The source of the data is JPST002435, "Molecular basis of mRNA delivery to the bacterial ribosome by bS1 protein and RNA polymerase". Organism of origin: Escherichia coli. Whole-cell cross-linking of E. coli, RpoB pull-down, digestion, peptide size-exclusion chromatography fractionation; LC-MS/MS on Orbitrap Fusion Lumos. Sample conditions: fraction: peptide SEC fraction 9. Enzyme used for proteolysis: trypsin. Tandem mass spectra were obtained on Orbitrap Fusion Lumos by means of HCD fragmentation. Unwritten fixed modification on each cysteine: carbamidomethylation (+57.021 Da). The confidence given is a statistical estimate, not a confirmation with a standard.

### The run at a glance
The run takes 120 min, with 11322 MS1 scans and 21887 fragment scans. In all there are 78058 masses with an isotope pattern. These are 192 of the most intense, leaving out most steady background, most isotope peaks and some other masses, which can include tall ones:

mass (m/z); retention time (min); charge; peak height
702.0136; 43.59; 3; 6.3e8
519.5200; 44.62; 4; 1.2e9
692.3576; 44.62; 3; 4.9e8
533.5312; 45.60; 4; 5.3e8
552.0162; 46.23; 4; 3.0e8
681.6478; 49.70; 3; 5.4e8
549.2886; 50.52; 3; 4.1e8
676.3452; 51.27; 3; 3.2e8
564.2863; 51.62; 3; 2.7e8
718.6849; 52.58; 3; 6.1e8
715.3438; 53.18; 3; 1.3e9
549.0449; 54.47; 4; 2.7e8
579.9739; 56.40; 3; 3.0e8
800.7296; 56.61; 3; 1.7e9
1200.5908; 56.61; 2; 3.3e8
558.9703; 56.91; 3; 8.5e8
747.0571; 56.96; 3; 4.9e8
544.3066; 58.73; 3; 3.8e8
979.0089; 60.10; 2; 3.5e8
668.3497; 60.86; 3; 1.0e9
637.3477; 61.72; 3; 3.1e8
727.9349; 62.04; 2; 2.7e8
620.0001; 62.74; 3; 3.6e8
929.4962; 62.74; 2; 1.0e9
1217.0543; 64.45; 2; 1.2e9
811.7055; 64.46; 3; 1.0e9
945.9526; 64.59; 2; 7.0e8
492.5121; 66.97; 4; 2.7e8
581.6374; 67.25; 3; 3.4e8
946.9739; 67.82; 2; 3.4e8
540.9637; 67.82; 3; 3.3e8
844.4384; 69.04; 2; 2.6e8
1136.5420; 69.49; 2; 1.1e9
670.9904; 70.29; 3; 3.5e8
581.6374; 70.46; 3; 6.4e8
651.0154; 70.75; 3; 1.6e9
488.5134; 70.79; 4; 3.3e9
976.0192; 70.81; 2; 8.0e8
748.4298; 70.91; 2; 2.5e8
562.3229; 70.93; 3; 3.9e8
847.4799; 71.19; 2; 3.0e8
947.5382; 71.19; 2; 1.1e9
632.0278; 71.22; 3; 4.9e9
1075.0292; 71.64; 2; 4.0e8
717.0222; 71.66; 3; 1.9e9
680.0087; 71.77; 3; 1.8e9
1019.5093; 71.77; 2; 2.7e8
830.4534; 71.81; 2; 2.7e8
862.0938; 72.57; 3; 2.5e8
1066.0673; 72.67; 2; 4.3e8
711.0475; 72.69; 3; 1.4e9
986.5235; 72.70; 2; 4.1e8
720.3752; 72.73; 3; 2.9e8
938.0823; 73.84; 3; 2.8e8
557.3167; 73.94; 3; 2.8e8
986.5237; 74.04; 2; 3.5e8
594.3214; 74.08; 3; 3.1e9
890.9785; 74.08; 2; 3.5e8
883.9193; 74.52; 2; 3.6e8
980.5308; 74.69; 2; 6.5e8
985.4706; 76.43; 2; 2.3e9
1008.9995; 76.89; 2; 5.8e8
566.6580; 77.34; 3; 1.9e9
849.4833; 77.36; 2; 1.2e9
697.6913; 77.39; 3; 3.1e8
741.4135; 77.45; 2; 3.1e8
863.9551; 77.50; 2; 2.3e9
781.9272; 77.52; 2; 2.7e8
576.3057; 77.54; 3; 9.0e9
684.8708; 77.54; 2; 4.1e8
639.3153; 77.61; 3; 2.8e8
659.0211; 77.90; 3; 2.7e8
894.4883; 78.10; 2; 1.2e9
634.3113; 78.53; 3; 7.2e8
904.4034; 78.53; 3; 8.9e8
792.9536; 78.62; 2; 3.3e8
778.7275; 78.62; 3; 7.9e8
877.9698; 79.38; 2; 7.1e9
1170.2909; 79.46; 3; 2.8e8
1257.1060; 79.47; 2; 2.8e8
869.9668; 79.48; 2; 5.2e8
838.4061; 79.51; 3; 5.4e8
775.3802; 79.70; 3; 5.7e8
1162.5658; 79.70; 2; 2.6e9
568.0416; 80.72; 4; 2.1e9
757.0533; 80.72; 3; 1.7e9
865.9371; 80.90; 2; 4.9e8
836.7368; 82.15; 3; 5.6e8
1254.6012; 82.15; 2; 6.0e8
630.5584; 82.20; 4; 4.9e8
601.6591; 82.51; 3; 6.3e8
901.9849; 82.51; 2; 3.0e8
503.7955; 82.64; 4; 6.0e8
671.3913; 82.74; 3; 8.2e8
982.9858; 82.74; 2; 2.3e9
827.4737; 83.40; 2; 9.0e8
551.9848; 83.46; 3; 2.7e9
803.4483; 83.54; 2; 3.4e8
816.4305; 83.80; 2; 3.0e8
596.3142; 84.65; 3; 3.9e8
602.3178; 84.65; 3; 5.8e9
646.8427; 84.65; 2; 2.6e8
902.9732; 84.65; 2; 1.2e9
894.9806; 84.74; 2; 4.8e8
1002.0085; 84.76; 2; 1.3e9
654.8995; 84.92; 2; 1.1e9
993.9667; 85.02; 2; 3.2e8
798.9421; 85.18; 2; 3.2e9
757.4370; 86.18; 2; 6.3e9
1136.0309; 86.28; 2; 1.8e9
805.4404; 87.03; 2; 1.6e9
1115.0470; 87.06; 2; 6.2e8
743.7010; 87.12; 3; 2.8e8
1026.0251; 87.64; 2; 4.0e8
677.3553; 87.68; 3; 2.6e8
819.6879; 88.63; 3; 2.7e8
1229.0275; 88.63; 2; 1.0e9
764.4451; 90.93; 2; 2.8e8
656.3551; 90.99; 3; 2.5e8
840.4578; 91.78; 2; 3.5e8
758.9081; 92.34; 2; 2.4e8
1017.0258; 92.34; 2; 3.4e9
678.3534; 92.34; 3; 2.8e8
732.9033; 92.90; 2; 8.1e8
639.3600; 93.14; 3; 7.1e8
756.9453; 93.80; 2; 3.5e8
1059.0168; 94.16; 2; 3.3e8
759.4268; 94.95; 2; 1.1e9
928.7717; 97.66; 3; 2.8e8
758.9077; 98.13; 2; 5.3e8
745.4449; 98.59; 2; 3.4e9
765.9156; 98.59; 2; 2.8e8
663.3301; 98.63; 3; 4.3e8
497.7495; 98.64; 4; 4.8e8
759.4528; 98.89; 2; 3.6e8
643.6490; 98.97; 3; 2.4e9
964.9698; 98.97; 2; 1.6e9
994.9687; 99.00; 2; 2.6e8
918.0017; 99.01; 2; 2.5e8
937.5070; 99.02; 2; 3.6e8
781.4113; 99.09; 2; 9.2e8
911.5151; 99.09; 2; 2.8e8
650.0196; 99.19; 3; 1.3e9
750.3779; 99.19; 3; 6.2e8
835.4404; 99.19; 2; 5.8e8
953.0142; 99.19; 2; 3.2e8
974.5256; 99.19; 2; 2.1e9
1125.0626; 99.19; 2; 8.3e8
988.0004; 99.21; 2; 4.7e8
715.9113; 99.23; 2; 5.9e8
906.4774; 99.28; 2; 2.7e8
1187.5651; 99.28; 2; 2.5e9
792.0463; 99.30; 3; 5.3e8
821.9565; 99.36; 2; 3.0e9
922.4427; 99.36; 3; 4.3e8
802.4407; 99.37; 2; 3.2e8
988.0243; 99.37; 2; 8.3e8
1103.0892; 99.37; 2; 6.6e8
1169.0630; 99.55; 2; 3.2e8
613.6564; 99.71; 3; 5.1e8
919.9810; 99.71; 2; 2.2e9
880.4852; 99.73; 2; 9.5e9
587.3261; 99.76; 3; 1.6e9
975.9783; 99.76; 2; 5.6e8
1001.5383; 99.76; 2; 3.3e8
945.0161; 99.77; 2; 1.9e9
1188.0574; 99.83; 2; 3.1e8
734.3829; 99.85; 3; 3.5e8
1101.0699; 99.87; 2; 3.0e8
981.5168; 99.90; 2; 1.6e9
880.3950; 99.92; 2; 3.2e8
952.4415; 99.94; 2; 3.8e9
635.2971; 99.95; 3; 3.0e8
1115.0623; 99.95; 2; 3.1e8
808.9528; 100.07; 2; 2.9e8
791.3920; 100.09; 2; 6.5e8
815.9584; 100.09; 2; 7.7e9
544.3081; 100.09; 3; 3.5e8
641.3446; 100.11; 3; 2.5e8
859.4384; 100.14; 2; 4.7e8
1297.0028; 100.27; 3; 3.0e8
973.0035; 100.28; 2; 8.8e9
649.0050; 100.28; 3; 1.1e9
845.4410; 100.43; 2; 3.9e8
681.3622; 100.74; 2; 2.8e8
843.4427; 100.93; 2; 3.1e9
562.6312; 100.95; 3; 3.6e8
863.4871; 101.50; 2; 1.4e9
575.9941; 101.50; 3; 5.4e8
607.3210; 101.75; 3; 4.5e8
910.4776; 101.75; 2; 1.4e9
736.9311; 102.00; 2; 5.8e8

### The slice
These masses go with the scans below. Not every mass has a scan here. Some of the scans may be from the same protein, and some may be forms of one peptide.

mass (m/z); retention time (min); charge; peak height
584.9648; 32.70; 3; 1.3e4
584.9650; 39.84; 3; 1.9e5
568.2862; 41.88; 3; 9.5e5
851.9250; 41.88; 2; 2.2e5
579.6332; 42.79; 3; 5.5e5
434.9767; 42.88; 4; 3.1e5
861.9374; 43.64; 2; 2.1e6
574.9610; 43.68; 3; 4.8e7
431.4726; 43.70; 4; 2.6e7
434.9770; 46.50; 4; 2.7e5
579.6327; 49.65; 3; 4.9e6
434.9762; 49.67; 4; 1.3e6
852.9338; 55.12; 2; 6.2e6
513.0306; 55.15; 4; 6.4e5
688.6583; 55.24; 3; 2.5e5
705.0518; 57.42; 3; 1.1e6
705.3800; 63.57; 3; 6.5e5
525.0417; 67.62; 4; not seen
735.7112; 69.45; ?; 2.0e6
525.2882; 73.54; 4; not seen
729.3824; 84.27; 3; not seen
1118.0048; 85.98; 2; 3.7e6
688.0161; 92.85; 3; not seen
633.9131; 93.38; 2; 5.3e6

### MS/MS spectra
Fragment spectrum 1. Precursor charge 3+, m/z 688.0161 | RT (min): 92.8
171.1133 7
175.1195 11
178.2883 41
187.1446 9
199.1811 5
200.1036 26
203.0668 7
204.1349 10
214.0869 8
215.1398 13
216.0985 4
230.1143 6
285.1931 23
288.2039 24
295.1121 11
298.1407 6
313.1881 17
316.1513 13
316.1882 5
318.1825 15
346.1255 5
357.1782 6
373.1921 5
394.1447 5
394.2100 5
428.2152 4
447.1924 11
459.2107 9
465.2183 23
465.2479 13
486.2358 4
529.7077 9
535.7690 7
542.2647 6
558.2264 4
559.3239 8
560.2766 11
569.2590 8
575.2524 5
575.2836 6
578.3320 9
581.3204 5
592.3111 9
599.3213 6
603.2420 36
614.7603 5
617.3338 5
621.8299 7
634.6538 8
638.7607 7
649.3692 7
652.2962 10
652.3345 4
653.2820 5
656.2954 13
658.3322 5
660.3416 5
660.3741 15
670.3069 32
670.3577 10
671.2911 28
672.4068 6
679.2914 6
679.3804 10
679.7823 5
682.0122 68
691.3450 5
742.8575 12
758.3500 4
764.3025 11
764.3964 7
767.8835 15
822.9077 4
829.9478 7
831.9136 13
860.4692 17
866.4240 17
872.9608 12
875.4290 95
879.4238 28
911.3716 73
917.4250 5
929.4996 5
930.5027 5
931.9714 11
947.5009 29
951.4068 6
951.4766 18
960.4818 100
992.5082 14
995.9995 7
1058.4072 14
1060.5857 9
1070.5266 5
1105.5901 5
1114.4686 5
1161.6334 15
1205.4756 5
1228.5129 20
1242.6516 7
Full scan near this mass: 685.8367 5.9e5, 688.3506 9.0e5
Proposed sequence: AAGLSQYEHLIDDAIAW[+3.9949]GK
Est. probability: 0.90
Fragment annotation:
y17++	960.4818
y15++	875.4290
parent-H2O+++	682.0122
y8	879.4238
b3	200.1036
a4	285.1931
y17-H2O++	951.4766
b4	313.1881
y15-H2O++	866.4240
y13++	767.8835
y9	992.5082
y4	465.2479
y14++	831.9136
b14++	742.8575
y16++	931.9714
y2	204.1349
y5	578.3320
b11++	592.3111
GL internal	171.1133
y7	764.3964
y6	649.3692
y11++	621.8299
b10++	535.7690
y11	1242.6516
y18++	995.9995
b7	691.3450
y10	1105.5901
y3	394.2100
b10	1070.5266
y14-H2O++	822.9077
SQ internal	216.0985

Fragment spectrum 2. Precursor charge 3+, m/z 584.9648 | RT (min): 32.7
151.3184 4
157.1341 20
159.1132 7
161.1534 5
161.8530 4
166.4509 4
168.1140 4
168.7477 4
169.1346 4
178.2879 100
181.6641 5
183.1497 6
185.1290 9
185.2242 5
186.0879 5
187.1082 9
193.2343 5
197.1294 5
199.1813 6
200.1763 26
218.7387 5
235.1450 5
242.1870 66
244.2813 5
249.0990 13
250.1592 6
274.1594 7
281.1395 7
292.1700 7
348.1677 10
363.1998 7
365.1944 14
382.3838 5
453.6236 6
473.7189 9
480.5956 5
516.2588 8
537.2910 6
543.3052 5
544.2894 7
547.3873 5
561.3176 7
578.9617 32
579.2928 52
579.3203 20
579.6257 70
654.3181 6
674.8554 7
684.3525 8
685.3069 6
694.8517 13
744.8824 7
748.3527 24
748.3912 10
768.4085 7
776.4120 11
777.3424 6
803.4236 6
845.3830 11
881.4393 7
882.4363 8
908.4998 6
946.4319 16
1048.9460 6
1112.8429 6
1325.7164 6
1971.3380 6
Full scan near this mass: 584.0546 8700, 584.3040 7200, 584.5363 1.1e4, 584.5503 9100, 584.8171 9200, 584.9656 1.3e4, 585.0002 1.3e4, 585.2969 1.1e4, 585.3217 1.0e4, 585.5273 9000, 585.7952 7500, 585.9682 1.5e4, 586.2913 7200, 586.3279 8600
Proposed sequence: no confident match

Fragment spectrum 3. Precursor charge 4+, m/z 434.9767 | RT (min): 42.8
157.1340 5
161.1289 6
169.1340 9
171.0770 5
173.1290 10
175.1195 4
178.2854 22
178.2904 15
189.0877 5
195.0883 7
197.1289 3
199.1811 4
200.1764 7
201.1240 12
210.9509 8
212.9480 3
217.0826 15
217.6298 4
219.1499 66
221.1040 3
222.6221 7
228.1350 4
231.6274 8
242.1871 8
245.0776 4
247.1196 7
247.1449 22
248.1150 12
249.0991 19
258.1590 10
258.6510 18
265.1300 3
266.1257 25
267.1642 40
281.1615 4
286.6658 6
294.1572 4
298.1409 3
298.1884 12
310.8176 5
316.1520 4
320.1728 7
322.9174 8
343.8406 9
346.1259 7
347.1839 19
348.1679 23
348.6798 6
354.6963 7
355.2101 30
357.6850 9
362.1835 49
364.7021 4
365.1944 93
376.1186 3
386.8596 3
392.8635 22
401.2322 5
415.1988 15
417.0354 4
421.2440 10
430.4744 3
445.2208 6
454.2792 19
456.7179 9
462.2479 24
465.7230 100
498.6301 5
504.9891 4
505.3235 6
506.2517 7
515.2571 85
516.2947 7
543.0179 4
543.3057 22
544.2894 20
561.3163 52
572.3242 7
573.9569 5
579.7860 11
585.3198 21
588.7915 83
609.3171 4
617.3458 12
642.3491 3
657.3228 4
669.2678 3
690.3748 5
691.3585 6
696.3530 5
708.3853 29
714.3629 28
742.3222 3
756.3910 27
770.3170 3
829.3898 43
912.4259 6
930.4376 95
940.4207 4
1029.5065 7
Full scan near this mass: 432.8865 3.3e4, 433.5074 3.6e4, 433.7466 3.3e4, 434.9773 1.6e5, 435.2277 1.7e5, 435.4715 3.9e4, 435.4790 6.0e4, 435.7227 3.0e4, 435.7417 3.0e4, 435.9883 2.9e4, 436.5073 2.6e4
Proposed sequence: not identified

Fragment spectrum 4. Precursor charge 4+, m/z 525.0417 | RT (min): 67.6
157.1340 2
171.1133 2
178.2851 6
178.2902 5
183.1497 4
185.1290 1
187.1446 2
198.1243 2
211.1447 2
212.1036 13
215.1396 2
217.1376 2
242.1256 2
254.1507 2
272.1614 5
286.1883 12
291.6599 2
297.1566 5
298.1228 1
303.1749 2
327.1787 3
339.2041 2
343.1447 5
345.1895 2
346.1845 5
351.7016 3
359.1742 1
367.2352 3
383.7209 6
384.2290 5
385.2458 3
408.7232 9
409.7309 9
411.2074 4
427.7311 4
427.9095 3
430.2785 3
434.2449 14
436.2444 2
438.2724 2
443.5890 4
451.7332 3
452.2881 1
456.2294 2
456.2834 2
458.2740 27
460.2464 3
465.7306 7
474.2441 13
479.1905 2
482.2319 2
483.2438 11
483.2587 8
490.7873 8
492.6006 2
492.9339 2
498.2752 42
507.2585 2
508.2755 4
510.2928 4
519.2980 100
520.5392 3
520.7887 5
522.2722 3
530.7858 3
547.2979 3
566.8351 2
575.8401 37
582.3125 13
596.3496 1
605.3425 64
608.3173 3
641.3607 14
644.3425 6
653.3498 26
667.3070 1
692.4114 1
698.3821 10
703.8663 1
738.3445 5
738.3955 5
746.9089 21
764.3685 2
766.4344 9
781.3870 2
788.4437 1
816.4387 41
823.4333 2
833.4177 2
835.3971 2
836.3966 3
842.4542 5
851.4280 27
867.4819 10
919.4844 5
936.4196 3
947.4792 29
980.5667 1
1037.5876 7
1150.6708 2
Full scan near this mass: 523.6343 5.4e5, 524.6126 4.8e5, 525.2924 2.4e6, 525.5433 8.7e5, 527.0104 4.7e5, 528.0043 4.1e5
Proposed sequence: RSTIFPNMIGLTIAVHNGR
Est. probability: 0.99
Fragment annotation:
y10++	519.2980
b5	605.3425
y14+++	498.2752
b7	816.4387
y11++	575.8401
b8	947.4792
b4	458.2740
y6	653.3498
y14++	746.9089
y8++	434.2449
y12++	641.3607
b8++	474.2441
PN internal	212.1036
y5	582.3125
y4	483.2438
y8	867.4819
y13++	698.3821
b7++	408.7232
y7	766.4344
y9++	490.7873
y10	1037.5876
b8-NH3++	465.7306
y7++	383.7209
y11+++	384.2290
y14-NH3++	738.3955
PNM internal	343.1447
parent-NH3++++	520.7887
a8	919.4844
GLT internal	272.1614
y3	346.1845
y10-H2O++	510.2928
y15+++	547.2979
parent-H2O++++	520.5392
y6++	327.1787
b6++	351.7016
b9++	530.7858
y12+++	427.9095
IGLT internal	385.2458
a4	430.2785
b9-NH3++	522.2722
GLT-H2O internal	254.1507
y4++	242.1256
b5++	303.1749
TI-CO internal	187.1446
IA-CO internal	157.1340
b3	345.1895
IG internal	171.1133
y11	1150.6708
PNMI internal	456.2294
TI internal	215.1396
y5++	291.6599
y11-H2O++	566.8351
y9	980.5667
IA internal	185.1290
FPN internal	359.1742
a7	788.4437

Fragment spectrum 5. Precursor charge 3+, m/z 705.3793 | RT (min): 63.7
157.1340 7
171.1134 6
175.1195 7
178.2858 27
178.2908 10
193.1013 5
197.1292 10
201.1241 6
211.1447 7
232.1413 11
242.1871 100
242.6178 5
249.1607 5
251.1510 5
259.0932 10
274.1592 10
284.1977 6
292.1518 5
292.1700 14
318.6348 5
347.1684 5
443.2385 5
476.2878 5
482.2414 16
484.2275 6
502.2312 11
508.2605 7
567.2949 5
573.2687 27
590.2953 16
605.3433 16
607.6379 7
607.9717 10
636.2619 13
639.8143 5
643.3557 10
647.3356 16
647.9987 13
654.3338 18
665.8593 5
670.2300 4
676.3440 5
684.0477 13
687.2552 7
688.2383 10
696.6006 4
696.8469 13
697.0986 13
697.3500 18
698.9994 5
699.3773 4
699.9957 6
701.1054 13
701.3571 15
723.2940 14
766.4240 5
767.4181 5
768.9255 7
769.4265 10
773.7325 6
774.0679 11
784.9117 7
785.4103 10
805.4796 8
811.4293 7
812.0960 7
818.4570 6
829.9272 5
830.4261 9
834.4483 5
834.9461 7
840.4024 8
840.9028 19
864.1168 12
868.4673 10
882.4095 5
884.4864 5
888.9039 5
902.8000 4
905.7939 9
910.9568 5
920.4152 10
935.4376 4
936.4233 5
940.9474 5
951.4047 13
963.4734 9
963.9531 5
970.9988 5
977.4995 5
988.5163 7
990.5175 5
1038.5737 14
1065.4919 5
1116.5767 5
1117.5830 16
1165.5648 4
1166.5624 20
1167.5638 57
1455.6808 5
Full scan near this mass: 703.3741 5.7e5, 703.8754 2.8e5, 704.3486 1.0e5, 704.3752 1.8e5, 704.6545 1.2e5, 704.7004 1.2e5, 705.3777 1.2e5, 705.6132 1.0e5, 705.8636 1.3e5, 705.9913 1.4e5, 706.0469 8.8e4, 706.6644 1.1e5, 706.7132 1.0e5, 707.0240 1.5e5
Proposed sequence: RSTIFPNM[+15.9949]IGLTIAVHN[+0.9840]GR
Est. probability: 0.85
Fragment annotation:
y6	654.3338
b5	605.3433
b8++	482.2414
y10	1038.5737
parent-CH4SO+++	684.0477
y2	232.1413
y8	868.4673
b8	963.4734
y1	175.1195
y4	484.2275
b10++	567.2949
y4++	242.6178
b16++	884.4864
y3	347.1684
b14++	766.4240
y5++	292.1518
y18-NH3++	970.9988
y7	767.4181
parent-H2O+++	699.3773

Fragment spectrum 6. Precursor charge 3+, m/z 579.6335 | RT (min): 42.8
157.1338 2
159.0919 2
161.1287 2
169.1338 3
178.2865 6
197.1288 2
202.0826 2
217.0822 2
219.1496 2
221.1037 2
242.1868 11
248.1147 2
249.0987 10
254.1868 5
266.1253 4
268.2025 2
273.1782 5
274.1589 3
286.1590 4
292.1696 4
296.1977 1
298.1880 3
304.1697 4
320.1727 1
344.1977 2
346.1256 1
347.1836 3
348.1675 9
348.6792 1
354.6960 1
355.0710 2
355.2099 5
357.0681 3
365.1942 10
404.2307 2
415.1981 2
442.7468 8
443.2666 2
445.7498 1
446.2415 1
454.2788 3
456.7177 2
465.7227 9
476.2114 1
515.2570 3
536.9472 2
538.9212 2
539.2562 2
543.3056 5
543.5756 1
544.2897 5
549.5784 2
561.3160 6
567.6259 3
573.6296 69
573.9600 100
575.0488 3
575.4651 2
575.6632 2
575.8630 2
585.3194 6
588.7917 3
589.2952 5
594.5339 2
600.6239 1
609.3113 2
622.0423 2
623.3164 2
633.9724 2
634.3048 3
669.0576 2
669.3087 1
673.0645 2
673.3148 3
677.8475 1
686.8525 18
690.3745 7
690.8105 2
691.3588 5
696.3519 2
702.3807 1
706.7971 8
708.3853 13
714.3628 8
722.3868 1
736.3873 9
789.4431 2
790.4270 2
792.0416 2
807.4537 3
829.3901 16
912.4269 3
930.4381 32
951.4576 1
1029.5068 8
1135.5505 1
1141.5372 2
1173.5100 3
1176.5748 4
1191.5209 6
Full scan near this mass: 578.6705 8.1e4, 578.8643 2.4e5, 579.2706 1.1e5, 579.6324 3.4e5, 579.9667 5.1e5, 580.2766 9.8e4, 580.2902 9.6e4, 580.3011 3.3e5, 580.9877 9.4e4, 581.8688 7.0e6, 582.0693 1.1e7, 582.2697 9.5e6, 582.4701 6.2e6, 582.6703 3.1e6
Proposed sequence: no confident match

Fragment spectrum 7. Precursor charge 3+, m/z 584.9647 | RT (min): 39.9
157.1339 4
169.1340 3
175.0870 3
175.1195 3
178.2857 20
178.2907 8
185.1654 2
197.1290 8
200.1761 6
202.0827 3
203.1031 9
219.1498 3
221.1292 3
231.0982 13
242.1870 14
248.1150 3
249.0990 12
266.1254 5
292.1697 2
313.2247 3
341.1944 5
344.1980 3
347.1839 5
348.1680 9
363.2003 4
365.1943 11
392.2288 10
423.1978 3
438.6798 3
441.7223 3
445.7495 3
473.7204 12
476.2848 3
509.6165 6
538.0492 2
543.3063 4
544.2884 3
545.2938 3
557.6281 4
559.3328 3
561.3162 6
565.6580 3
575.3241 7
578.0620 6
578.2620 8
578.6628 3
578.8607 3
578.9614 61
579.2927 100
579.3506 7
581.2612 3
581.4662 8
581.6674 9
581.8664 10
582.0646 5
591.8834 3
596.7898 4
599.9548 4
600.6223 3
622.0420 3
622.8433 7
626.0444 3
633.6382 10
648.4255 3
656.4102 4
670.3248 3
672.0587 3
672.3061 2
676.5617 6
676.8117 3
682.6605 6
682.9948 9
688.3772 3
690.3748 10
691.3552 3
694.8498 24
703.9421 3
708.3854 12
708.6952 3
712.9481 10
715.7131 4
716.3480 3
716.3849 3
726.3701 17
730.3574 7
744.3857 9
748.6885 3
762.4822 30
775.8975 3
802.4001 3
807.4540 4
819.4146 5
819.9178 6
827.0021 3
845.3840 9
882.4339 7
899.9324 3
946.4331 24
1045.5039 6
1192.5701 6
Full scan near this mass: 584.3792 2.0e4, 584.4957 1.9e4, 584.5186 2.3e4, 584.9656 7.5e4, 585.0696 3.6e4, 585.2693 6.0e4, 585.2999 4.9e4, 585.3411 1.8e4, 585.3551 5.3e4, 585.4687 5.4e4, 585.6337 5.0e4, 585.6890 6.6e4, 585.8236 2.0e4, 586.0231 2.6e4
Proposed sequence: QHVPVFVTDE[+14.0157]M[+15.9949]VGHK
Est. probability: 0.80
Not ruled out: QHVPVFVTD[+14.0157]EM[+15.9949]VGHK (0.05)
These differ only in where the modification sits.
Fragment annotation under the best match:
parent-NH3+++	579.2927
parent-H2O+++	578.9614
y8	946.4331
y12++	694.8498
y8++	473.7204
b2-NH3	249.0990
b6	708.3854
b3	365.1943
b6-H2O	690.3748
y7	845.3840
b3-NH3	348.1680
y13++	744.3857
VP internal	197.1290
y6	730.3574
y8-CH4SO	882.4339
y9	1045.5039
b5	561.3162
y10	1192.5701
b2	266.1254
b3-H2O	347.1839
y3	341.1944
b5-H2O	543.3063
b7	807.4540
y10++	596.7898
PVF internal	344.1980
b8-H2O++	445.7495
b2-H2O	248.1150
VP-CO internal	169.1340
y7++	423.1978
y8-CH4SO++	441.7223
b5-NH3	544.2884
b6-NH3	691.3552

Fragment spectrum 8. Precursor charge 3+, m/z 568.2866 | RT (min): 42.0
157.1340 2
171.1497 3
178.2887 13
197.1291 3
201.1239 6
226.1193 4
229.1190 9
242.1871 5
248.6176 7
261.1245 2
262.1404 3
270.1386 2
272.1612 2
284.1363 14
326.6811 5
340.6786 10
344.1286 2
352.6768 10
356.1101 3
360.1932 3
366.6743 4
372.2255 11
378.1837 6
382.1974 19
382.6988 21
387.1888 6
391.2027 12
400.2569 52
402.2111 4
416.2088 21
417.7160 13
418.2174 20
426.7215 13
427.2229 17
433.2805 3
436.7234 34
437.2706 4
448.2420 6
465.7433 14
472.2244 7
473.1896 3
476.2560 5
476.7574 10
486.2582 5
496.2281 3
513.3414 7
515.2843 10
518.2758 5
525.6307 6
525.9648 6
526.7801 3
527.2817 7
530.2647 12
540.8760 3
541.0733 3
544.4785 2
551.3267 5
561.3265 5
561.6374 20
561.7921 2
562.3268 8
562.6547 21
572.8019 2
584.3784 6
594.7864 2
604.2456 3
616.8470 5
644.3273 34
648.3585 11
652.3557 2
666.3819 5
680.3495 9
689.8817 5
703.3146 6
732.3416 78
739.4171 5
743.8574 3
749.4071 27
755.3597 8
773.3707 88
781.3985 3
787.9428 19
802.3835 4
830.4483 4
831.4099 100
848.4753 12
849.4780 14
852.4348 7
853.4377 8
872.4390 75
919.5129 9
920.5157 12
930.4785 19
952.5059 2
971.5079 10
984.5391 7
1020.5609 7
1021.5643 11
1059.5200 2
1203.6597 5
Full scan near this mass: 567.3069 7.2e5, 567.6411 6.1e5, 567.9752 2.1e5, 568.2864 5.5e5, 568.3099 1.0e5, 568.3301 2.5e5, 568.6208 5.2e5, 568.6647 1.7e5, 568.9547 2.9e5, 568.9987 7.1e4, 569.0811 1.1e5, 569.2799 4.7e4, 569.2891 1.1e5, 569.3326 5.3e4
Proposed sequence: KPMDPYVVEEDPGVK
Est. probability: 0.99
Fragment annotation:
b7	831.4099
y7	773.3707
b6	732.3416
y8	872.4390
y4	400.2569
y6	644.3273
y8++	436.7234
b7++	416.2088
b8	930.4785
b8++	465.7433
b9++	530.2647
y9	971.5079
y5	515.2843
VE internal	229.1190
y7-H2O	755.3597
b4	472.2244
y7++	387.1888
VE-CO internal	201.1239
y7-H2O++	378.1837
PMDPYV internal	703.3146
y9++	486.2582
b6++	366.6743
PYV internal	360.1932
VEED internal	473.1896
PMDPY internal	604.2456
b10++	594.7864
b9	1059.5200
PY internal	261.1245
PMD internal	344.1286
Probable second peptide in the scan: RSHDALTAVTSLSVDK (3+), giving y2 262.1404, y4 448.2420, b4 496.2281, y5 561.3265, y6 648.3585, b6 680.3495, y7 749.4071, b7 781.3985, y8 848.4753, b8 852.4348, y9 919.5129, y10 1020.5609

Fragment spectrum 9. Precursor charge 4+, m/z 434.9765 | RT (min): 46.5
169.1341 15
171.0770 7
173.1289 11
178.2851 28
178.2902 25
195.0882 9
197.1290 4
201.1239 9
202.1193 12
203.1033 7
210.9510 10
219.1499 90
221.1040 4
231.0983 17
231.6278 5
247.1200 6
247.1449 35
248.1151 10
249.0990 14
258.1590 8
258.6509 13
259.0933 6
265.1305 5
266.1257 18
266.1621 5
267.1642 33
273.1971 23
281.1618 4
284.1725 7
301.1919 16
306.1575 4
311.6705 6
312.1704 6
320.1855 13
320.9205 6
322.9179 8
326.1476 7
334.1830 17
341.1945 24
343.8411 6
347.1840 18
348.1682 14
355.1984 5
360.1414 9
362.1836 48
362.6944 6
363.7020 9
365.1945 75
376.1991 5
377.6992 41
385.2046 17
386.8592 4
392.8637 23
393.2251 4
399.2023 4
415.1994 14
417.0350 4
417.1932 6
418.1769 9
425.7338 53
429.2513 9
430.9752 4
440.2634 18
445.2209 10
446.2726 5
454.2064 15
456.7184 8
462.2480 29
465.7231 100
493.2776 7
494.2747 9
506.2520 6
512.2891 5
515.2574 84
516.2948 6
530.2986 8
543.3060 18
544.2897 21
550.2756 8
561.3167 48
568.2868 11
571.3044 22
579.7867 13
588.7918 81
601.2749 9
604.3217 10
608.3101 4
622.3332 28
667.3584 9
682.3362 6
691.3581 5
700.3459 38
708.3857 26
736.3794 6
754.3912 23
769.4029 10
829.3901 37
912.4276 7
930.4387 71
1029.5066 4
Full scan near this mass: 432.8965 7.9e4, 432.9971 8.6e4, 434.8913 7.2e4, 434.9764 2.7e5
Proposed sequence: unidentified

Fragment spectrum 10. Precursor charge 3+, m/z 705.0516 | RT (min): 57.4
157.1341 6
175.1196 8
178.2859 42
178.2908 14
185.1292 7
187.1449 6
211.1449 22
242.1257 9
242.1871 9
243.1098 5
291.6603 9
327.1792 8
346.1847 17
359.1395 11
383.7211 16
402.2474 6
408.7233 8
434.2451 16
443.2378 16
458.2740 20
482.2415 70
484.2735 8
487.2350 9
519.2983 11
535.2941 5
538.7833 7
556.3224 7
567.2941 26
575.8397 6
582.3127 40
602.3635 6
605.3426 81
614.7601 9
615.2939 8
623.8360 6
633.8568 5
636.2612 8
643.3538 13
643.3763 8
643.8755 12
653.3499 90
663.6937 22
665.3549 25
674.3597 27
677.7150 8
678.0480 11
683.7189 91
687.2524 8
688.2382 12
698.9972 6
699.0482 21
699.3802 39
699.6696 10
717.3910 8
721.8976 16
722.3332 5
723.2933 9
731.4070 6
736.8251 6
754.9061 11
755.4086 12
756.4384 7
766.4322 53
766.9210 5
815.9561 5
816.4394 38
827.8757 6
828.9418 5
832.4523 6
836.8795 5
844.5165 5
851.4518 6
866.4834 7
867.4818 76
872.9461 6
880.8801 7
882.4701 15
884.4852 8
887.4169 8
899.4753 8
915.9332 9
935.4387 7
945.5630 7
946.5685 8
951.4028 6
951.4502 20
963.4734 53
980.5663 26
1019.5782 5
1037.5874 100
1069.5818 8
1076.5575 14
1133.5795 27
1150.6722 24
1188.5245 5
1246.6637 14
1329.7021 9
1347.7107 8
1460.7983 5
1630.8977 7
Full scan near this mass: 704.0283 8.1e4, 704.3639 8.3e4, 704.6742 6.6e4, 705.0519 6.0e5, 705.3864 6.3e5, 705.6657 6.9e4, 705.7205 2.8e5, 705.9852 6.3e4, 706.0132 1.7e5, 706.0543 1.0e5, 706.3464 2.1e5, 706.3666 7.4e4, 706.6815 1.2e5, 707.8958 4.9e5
Against scan 5, the neutral mass is about 0.98 Da lighter. Shared peaks include scan 5's b5, b8, b8++, b10++, b16++ and y1. Moved by the same mass, divided by the ion's charge: that scan's y3 to 346.1847, y4++ to 242.1257, y5++ to 291.6603, y6 to 653.3499, y7 to 766.4322.
Proposed sequence: RSTIFPNM[+15.9949]IGLTIAVHNGR
Est. probability: 0.99
Fragment annotation:
y10	1037.5874
parent-CH4SO+++	683.7189
y6	653.3499
b5	605.3426
y8	867.4818
b8++	482.2415
b8	963.4734
y7	766.4322
y5	582.3127
parent-NH3+++	699.3802
b7	816.4394
b10	1133.5795
b12++	674.3597
b10++	567.2941
y9	980.5663
b12-H2O++	665.3549
y11	1150.6722
parent-H2O+++	699.0482
b4	458.2740
y3	346.1847
y7++	383.7211
y8++	434.2451
b13-H2O++	721.8976
b11	1246.6637
b9	1076.5575
y14++ isotope	755.4086
y10++	519.2983
PNM[+15.9949] internal	359.1395
y14++	754.9061
b12-H2O	1329.7021
y4++	242.1257
y5++	291.6603
b7++	408.7233
b12	1347.7107
y6++	327.1792
b10-CH4SO	1069.5818
y1	175.1196
b16++	884.4852
b8-CH4SO	899.4753
b9++	538.7833
b15	1630.8977
IA internal	185.1292
IA-CO internal	157.1341
y11++	575.8397
b11++	623.8360
b13	1460.7983
y10-H2O	1019.5782
b15++	815.9561
Probable second peptide in the scan: IHGLADCM[+15.9949]QGEMISLPGNR (3+), giving y4 443.2378, y5 556.3224, y6 643.3538, y7 756.4384

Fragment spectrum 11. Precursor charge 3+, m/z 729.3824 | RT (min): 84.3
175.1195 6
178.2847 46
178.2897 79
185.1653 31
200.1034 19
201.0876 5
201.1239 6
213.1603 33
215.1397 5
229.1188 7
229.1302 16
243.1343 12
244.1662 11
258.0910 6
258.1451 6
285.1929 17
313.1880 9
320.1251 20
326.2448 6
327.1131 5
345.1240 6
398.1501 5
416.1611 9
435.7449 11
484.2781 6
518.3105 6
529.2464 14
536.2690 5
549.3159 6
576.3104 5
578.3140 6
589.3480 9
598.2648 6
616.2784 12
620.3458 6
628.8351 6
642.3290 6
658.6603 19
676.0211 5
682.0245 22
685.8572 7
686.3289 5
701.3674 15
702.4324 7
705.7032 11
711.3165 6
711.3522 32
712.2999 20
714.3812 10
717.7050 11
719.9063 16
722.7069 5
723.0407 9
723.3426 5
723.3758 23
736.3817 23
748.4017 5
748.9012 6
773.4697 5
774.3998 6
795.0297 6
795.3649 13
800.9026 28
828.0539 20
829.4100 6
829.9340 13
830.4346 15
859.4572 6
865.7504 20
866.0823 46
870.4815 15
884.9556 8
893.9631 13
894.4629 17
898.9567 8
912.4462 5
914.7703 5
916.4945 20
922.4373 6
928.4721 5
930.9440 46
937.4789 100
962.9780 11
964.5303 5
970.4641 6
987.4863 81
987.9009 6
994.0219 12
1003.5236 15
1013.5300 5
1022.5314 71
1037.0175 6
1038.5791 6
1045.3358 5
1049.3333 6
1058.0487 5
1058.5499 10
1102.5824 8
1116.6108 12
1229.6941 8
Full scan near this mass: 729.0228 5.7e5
Compared with scan 1, this peptide measures about 124.10 Da heavier. The peaks in common include scan 1's b3 and b4. Moved by the same mass: scan 1's y3 to 518.3105 (y4 here), y4 to 589.3480 (y5 here), y5 to 702.4324 (y6 here), y6 to 773.4697 (y7 here), y8 to 1003.5236 (y9 here).
Proposed sequence: AAGLSQYEHLIDDAIAWGKK
Est. probability: 0.99
Fragment annotation:
y16++	937.4789
y18++	1022.5314
parent-H2O+++	723.3758
y18+++	682.0245
b3	200.1034
y15++ isotope	894.4629
a4	285.1929
y14++ isotope	830.4346
y9	1003.5236
y8-H2O	870.4815
y14++	829.9340
y15++	893.9631
y17++	994.0219
y10	1116.6108
y8-H2O++	435.7449
y19+++	705.7032
y19++ isotope	1058.5499
b4	313.1880
y5	589.3480
y11	1229.6941
y15-H2O++	884.9556
y6	702.4324
GLS internal	258.1451
y4	518.3105
y13++ isotope	748.9012
y19++	1058.0487
y18-H2O++	1013.5300
y16-H2O++	928.4721
y13++	748.4017
y7	773.4697

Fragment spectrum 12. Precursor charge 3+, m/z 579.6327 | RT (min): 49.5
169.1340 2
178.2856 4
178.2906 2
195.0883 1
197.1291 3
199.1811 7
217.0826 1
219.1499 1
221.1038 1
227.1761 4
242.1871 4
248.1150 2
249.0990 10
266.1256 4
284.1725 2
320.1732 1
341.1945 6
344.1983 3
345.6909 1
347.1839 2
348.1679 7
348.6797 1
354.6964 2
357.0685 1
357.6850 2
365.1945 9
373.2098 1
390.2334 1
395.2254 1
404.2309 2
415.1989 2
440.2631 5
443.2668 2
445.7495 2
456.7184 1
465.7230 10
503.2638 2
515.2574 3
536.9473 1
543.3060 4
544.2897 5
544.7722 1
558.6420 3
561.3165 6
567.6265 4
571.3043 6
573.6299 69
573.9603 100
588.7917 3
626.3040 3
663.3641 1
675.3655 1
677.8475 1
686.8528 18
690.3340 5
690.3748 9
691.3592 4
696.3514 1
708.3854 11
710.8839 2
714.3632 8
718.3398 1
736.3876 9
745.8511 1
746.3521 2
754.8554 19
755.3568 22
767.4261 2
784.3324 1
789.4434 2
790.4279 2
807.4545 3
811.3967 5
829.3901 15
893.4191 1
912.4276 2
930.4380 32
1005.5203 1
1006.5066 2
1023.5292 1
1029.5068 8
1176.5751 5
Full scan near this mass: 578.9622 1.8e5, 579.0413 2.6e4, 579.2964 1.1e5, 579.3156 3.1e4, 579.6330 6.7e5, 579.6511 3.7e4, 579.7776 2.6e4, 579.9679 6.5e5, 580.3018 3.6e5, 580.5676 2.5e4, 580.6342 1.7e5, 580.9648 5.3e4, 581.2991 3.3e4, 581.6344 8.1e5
Proposed sequence: QHVPVFVTDE[+14.0157]MVGHK
Est. probability: 0.90
Fragment annotation:
parent-NH3+++	573.9603
parent-H2O+++	573.6299
y8	930.4380
y12++	686.8528
y7	829.3901
b6	708.3854
b2-NH3	249.0990
y8++	465.7230
b3	365.1945
b6-H2O	690.3748
y13++	736.3876
y9	1029.5068
y6	714.3632
b3-NH3	348.1679
b5	561.3165
y5	571.3043
y3	341.1945
b5-NH3	544.2897
y4	440.2631
y10	1176.5751
b12-NH3++	690.3340
b5-H2O	543.3060
b2	266.1256
b6-NH3	691.3592
b7	807.4545
y9++	515.2574
y10++	588.7917
VP internal	197.1291
PVF internal	344.1983
y8-H2O	912.4276
b7-H2O	789.4434
b3-H2O	347.1839
y7++	415.1989
b7++	404.2309
b6++	354.6964
b2-H2O	248.1150
VP-CO internal	169.1340
b9-NH3	1006.5066
VPVF internal	443.2668
b8-H2O++	445.7495
y2	284.1725
y6++	357.6850
b7-NH3	790.4279
b9-H2O++	503.2638
b7-H2O++	395.2254
b6-H2O++	345.6909
y12-H2O++	677.8475
GH internal	195.0883
y6-H2O++	348.6797
y14+++	536.9473
y8-H2O++	456.7184
TD internal	217.0826
b9	1023.5292
y6-H2O	696.3514
b9-H2O	1005.5203

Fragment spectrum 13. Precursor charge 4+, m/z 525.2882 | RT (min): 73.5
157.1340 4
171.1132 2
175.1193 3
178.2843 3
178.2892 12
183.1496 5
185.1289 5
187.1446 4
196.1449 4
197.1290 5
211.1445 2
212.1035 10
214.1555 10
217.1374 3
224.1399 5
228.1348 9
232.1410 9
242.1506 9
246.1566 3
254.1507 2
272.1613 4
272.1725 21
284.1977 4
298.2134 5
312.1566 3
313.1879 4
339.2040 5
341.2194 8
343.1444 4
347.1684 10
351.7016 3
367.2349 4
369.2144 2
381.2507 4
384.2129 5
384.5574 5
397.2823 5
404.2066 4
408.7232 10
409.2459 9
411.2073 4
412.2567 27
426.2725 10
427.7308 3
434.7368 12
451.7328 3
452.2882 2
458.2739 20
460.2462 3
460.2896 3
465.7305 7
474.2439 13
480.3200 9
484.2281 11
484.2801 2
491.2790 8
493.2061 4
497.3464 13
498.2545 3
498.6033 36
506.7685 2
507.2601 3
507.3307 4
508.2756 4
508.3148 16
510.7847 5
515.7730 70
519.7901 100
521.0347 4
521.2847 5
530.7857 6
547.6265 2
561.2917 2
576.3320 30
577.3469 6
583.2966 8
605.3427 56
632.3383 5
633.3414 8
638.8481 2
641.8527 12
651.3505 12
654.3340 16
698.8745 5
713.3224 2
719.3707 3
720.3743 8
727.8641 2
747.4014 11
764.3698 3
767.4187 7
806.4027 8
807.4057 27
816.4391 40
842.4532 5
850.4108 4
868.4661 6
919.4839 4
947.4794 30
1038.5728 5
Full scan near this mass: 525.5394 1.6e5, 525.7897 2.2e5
Against scan 4, the neutral mass is about 0.99 Da heavier. Shared peaks include scan 4's b4, b5, b6++, b7, b7++, b8, b8++ and b9++. Shifted by that mass: scan 4's y3 to 347.1684, y4 to 484.2281, y5 to 583.2966, y6 to 654.3340, y7 to 767.4187.
Proposed sequence: RSTIFPNMIGLTIAVHN[+0.9840]GR
Est. probability: 0.99
Fragment annotation:
y10++	519.7901
b5	605.3427
b7	816.4391
y14+++	498.6033
y11++	576.3320
b8	947.4794
b4	458.2739
y6	654.3340
b8++	474.2439
y12++	641.8527
y8++	434.7368
y4	484.2281
y14++	747.4014
b7++	408.7232
PN internal	212.1035
y3	347.1684
y2	232.1410
y9++	491.2790
y5	583.2966
y12-NH3++	633.3414
y7	767.4187
b8-NH3++	465.7305
y8	868.4661
b9++	530.7857
a5	577.3469
IA internal	185.1289
y10-H2O++	510.7847
y7++	384.2129
y10	1038.5728
y11+++	384.5574
y13++	698.8745
parent-NH3++++ isotope	521.2847
IA-CO internal	157.1340
parent-NH3++++	521.0347
IGL internal	284.1977
PNM internal	343.1444
GLT internal	272.1613
y17-NH3++	919.4839
b6++	351.7016
y1	175.1193
GLT-H2O internal	254.1507
IG internal	171.1132
y15+++	547.6265

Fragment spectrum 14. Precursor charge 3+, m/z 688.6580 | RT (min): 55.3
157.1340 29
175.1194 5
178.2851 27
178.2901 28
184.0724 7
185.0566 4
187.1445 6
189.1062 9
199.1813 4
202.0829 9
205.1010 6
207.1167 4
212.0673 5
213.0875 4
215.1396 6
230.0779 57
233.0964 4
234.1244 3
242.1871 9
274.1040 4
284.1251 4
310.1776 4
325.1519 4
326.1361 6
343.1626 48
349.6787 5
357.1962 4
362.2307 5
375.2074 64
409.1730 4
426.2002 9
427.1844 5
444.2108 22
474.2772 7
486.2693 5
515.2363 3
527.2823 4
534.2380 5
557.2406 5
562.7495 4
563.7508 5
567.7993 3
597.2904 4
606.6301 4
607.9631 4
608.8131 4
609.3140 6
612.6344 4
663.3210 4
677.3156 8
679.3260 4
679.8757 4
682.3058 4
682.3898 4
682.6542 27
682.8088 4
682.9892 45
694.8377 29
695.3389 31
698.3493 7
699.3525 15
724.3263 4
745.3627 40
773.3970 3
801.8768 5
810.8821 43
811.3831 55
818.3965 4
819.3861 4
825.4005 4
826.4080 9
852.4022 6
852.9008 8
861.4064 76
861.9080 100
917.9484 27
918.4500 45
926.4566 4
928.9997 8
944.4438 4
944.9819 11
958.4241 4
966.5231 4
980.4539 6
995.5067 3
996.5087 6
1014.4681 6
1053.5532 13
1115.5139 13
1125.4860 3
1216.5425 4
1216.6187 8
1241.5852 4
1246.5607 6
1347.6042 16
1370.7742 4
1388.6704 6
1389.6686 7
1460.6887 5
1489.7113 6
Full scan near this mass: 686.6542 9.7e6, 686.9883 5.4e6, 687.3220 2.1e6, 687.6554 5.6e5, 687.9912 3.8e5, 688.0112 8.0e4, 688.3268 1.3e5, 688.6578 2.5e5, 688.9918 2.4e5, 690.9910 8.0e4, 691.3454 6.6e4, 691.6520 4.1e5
Proposed sequence: NDLTMTGDYSNQHIVPMK
Est. probability: 0.50
Not ruled out: NDLTMTGDYSNQHLVPMK (0.50)
The sequence fits with Ile and with Leu.
Fragment annotation under the best match:
y15++ isotope	861.9080
y15++	861.4064
y3	375.2074
b2	230.0779
y14++ isotope	811.3831
b3	343.1626
y16++ isotope	918.4500
parent-NH3+++	682.9892
y14++	810.8821
y13++	745.3627
y12++ isotope	695.3389
y12++	694.8377
y16++	917.9484
parent-H2O+++	682.6542
b4	444.2108
y9	1053.5532
b4-H2O	426.2002
a2	202.0829
y15-NH3++	852.9008
y10	1216.6187
y4	474.2772
y12 isotope	1389.6686
y13	1489.7113
LT internal	215.1396
y15-H2O++	852.4022
b3-NH3	326.1361
LT-CO internal	187.1445
TM-CO internal	205.1010
y12	1388.6704
y14-H2O++	801.8768
b5-H2O	557.2406
b2-H2O	212.0673
b4-NH3	427.1844
b3-H2O	325.1519
TGD internal	274.1040
TM internal	233.0964
y3-H2O	357.1962
y8	966.5231
y9++	527.2823
y10++	608.8131

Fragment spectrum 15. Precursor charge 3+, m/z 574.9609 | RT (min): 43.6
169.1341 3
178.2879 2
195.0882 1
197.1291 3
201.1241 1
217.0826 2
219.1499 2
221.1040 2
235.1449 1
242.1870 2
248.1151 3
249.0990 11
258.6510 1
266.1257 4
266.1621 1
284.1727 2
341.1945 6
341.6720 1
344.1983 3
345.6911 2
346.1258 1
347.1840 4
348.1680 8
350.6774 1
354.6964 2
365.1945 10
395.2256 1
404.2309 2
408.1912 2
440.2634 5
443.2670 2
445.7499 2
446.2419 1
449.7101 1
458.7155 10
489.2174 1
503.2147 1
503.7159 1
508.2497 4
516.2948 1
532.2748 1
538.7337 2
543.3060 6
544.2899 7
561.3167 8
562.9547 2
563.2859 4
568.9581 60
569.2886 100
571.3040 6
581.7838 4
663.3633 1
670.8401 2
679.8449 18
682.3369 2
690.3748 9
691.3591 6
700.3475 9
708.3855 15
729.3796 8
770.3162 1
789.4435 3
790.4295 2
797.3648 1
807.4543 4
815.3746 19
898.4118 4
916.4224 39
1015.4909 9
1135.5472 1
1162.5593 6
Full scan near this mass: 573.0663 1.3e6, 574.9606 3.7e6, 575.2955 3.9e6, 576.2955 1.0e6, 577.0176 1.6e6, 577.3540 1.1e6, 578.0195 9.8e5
Relative to scan 12, the neutral mass is about 14.02 Da lighter. The peaks in common include that scan's b6, b6++, b7, b7++, y2, y3, y4 and y5. Shifted by that mass, divided by the ion's charge: that scan's y6 to 700.3475, y6++ to 350.6774, y7 to 815.3746, y7++ to 408.1912, y8 to 916.4224.
Proposed sequence: QHVPVFVTDEMVGHK
Est. probability: 0.99
Fragment annotation:
parent-NH3+++	569.2886
parent-H2O+++	568.9581
y8	916.4224
y7	815.3746
y12++	679.8449
b6	708.3855
b2-NH3	249.0990
b3	365.1945
y8++	458.7155
b6-H2O	690.3748
y9	1015.4909
y6	700.3475
b3-NH3	348.1680
b5	561.3167
y13++	729.3796
b5-NH3	544.2899
y3	341.1945
b6-NH3	691.3591
b5-H2O	543.3060
y5	571.3040
y10	1162.5593
y4	440.2634
b2	266.1257
y9++	508.2497
b7	807.4543
b3-H2O	347.1840
y10++	581.7838
y8-H2O	898.4118
b7-H2O	789.4435
b2-H2O	248.1151
VP internal	197.1291
VP-CO internal	169.1341
PVF internal	344.1983
b7++	404.2309
y7++	408.1912
y2	284.1727
b7-NH3	790.4295
TD internal	217.0826
y12-H2O++	670.8401
b6-H2O++	345.6911
b6++	354.6964
y6-H2O	682.3369
b8-H2O++	445.7499
VPVF internal	443.2670
y6-H2O++	341.6720
b10-NH3	1135.5472
y8-H2O++	449.7101
b8-NH3++	446.2419
GH internal	195.0882
y14+++	532.2748
TDE internal	346.1258
y6++	350.6774
b7-H2O++	395.2256
y2-H2O	266.1621
VT internal	201.1241
y7-H2O	797.3648

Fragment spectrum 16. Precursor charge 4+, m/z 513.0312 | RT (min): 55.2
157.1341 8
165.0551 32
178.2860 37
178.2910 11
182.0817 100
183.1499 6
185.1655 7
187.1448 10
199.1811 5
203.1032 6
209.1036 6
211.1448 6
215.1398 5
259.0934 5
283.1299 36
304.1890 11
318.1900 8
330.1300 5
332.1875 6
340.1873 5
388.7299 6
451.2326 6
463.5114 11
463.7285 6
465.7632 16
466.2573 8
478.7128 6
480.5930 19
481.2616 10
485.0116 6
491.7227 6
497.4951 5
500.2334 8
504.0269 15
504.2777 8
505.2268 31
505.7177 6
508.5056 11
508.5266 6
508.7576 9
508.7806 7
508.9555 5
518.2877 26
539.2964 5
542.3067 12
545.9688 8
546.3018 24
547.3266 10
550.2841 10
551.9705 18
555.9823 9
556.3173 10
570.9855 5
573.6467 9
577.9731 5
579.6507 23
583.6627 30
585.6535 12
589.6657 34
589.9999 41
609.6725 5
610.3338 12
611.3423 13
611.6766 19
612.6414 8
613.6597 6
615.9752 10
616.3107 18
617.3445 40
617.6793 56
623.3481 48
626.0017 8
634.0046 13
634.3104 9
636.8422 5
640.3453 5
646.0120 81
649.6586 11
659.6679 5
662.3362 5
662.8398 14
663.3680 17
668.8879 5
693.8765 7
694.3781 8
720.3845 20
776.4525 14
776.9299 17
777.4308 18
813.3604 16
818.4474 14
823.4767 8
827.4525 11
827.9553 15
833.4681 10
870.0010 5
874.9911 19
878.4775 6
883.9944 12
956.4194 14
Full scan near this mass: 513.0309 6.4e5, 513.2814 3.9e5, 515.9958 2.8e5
Proposed sequence: IPAHMIIIASHRPDITTY
Est. probability: 0.99
Fragment annotation:
y1	182.0817
y17+++	646.0120
b17+++	623.3481
b16+++ isotope	589.9999
y2	283.1299
b16+++	589.6657
b14+++	518.2877
b16-H2O++	874.9911
b14++ isotope	777.4308
b6	663.3680
b14++	776.9299
b7	776.4525
b16++	883.9944
b15+++ isotope	556.3173
b15++	833.4681
b5	550.2841
b15+++	555.9823
y12++ isotope	694.3781
y12++	693.8765
parent-H2O++++ isotope	508.7806
b2	211.1448
parent-H2O++++	508.5266
y16+++	613.6597
b7++	388.7299
a2	183.1499
b6++	332.1875

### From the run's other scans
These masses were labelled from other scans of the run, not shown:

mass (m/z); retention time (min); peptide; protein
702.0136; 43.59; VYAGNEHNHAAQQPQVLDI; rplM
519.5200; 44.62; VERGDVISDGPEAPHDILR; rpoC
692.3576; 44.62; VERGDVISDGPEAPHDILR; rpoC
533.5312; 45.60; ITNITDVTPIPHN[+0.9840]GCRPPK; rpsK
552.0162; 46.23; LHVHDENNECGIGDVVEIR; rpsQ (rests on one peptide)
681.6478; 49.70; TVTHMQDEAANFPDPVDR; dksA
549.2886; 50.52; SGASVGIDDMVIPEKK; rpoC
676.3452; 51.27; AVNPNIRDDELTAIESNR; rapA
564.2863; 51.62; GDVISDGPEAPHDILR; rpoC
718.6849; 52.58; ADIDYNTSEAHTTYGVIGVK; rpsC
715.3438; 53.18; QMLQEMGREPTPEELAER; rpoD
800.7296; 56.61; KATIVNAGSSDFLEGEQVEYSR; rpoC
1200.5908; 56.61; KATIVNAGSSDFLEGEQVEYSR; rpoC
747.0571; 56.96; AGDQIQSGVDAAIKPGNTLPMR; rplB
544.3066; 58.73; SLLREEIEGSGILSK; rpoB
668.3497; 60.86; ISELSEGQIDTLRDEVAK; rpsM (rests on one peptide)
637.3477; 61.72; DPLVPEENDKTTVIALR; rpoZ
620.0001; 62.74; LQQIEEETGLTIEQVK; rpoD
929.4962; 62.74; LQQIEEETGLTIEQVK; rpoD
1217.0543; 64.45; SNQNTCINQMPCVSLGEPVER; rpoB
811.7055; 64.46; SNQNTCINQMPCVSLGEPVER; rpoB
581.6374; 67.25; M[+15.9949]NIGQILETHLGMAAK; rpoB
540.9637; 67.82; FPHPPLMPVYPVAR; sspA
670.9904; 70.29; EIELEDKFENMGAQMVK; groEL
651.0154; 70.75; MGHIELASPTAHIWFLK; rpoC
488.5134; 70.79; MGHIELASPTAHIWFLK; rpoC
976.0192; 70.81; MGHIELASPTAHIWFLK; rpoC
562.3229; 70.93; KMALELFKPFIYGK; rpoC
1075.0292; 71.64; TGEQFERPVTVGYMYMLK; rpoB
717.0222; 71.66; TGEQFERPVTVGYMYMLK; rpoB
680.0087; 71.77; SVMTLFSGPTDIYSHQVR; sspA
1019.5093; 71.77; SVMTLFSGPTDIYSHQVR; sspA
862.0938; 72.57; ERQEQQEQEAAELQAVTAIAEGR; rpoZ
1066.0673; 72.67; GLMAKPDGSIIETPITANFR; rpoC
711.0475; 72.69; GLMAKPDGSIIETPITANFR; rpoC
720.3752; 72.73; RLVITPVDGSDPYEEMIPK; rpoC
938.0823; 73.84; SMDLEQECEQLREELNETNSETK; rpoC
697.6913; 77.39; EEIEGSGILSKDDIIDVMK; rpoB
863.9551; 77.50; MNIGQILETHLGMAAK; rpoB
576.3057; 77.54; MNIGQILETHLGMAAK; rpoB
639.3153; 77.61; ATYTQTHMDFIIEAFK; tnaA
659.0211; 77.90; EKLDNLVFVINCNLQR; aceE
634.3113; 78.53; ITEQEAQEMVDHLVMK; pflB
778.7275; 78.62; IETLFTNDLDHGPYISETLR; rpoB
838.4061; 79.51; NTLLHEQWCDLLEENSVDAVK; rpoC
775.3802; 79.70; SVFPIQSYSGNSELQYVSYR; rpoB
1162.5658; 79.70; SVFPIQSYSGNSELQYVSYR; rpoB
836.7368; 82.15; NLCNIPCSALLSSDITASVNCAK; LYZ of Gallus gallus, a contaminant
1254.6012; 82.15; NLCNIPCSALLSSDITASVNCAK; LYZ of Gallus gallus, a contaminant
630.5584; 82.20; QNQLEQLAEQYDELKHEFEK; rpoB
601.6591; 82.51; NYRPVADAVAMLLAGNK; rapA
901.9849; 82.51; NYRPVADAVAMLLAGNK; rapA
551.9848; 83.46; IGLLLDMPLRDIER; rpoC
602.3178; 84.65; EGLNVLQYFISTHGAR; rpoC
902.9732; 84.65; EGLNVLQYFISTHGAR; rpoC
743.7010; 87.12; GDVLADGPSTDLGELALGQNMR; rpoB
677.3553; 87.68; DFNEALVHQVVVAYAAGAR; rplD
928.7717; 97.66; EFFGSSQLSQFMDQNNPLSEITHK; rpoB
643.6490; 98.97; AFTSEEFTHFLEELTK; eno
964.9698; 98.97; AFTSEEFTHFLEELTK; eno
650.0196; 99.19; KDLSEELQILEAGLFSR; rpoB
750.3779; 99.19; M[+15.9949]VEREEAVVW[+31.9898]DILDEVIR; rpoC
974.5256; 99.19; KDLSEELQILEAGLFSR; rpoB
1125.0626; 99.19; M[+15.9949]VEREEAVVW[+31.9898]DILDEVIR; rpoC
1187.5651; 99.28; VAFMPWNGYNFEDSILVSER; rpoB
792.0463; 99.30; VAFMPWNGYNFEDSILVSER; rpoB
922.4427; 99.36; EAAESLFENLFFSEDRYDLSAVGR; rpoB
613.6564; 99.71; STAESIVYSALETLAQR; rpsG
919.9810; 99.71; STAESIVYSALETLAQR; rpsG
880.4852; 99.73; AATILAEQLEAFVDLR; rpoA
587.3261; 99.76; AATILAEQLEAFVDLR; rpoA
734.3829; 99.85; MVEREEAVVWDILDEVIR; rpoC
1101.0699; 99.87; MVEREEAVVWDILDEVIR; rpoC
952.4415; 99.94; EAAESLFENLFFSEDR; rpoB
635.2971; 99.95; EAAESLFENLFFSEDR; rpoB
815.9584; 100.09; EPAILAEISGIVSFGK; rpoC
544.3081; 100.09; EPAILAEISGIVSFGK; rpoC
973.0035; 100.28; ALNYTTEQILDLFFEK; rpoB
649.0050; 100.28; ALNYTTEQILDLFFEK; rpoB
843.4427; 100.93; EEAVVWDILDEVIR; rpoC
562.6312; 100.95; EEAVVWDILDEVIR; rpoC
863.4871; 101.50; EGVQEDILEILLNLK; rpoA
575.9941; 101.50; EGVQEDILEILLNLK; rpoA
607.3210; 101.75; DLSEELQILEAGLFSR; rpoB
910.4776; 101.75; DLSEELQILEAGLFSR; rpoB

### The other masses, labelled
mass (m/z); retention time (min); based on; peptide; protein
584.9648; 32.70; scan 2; unknown; -
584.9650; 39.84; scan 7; QHVPVFVTDE[+14.0157]M[+15.9949]VGHK (site uncertain); rpsS
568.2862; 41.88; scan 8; KPMDPYVVEEDPGVK; talA
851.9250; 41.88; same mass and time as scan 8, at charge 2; KPMDPYVVEEDPGVK; talA
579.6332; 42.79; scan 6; unknown; -
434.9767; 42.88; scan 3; unknown; -
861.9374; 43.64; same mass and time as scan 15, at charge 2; QHVPVFVTDEMVGHK; rpsS
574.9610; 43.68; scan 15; QHVPVFVTDEMVGHK; rpsS
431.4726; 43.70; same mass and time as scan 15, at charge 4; QHVPVFVTDEMVGHK; rpsS
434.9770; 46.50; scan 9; unknown; -
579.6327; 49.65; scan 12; QHVPVFVTDE[+14.0157]MVGHK; rpsS
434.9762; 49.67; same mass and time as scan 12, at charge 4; QHVPVFVTDE[+14.0157]MVGHK; rpsS
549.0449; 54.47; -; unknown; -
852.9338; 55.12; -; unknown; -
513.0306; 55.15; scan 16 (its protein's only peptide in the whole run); IPAHMIIIASHRPDITTY; uspF (rests on one peptide)
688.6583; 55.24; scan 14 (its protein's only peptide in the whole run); NDLTMTGDYSNQHIVPMK (I or L uncertain); torZ (or a close relative) (rests on one peptide)
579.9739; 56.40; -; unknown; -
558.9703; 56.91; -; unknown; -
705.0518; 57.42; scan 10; RSTIFPNM[+15.9949]IGLTIAVHNGR; rpsS
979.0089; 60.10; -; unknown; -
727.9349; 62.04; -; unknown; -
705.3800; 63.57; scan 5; RSTIFPNM[+15.9949]IGLTIAVHN[+0.9840]GR; rpsS
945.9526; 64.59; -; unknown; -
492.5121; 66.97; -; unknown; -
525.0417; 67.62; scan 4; RSTIFPNMIGLTIAVHNGR; rpsS
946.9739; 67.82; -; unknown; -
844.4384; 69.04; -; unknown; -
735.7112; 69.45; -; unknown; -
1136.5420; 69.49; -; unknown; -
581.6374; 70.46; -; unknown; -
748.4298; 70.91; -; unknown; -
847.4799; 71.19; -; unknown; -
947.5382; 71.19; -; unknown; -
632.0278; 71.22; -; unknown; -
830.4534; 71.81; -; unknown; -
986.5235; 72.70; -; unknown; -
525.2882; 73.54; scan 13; RSTIFPNMIGLTIAVHN[+0.9840]GR; rpsS
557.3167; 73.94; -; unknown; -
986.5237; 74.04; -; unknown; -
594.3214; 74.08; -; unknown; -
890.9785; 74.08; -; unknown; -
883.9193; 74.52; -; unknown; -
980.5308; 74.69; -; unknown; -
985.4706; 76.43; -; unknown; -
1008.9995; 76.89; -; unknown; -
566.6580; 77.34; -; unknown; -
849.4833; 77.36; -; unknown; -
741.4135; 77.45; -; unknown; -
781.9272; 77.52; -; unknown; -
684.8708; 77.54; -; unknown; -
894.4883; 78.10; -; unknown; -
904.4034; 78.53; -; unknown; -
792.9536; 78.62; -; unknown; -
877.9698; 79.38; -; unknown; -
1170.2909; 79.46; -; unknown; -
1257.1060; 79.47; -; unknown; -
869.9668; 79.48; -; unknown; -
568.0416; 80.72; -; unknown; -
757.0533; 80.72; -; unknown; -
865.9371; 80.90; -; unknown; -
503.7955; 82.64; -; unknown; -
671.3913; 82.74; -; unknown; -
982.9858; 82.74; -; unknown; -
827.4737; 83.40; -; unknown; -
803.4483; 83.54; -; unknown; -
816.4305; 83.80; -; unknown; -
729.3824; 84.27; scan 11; AAGLSQYEHLIDDAIAWGKK; talA
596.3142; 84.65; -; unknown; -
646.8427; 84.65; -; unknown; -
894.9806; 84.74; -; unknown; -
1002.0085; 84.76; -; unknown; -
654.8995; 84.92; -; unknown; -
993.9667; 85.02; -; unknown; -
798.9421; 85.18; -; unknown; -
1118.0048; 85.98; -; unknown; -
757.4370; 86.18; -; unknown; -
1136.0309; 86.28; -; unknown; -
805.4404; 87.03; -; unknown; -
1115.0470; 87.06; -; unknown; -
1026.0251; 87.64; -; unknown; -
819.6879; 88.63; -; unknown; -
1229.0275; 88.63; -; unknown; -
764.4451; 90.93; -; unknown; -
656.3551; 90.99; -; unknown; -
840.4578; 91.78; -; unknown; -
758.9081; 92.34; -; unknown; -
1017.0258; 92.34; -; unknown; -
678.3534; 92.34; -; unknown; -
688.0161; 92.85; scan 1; AAGLSQYEHLIDDAIAW[+3.9949]GK; talA
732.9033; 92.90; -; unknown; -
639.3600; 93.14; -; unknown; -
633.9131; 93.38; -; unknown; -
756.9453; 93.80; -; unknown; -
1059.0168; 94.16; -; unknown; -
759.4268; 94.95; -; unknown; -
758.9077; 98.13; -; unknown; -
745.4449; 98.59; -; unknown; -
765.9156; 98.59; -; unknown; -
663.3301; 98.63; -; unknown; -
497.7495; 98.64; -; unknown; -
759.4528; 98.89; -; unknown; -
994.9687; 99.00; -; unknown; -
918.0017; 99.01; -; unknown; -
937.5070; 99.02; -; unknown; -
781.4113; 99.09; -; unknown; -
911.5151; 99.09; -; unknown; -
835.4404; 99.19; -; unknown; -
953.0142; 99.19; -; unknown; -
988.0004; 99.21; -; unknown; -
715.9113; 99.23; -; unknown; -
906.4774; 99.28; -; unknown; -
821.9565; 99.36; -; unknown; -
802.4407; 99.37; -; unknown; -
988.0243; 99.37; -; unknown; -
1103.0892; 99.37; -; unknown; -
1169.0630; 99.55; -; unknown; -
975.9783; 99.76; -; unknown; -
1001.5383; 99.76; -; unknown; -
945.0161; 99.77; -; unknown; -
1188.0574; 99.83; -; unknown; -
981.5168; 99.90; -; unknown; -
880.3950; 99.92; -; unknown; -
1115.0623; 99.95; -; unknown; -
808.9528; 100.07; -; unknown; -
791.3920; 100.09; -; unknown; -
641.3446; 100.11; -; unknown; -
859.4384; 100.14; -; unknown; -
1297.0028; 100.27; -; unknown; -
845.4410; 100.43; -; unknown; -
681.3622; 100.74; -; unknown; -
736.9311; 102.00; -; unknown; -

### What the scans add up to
- Scans 1, 8 and 11: 3 peptides of Transaldolase A (talA, P0A869). These scans cover residues 41-60 and 189-203 of its 316 residues.
- Scans 4, 5, 7, 10, 12, 13 and 15: 2 peptides of Small ribosomal subunit protein uS19 (rpsS, P0A7U5). These scans cover residues 37-70 of its 92 residues.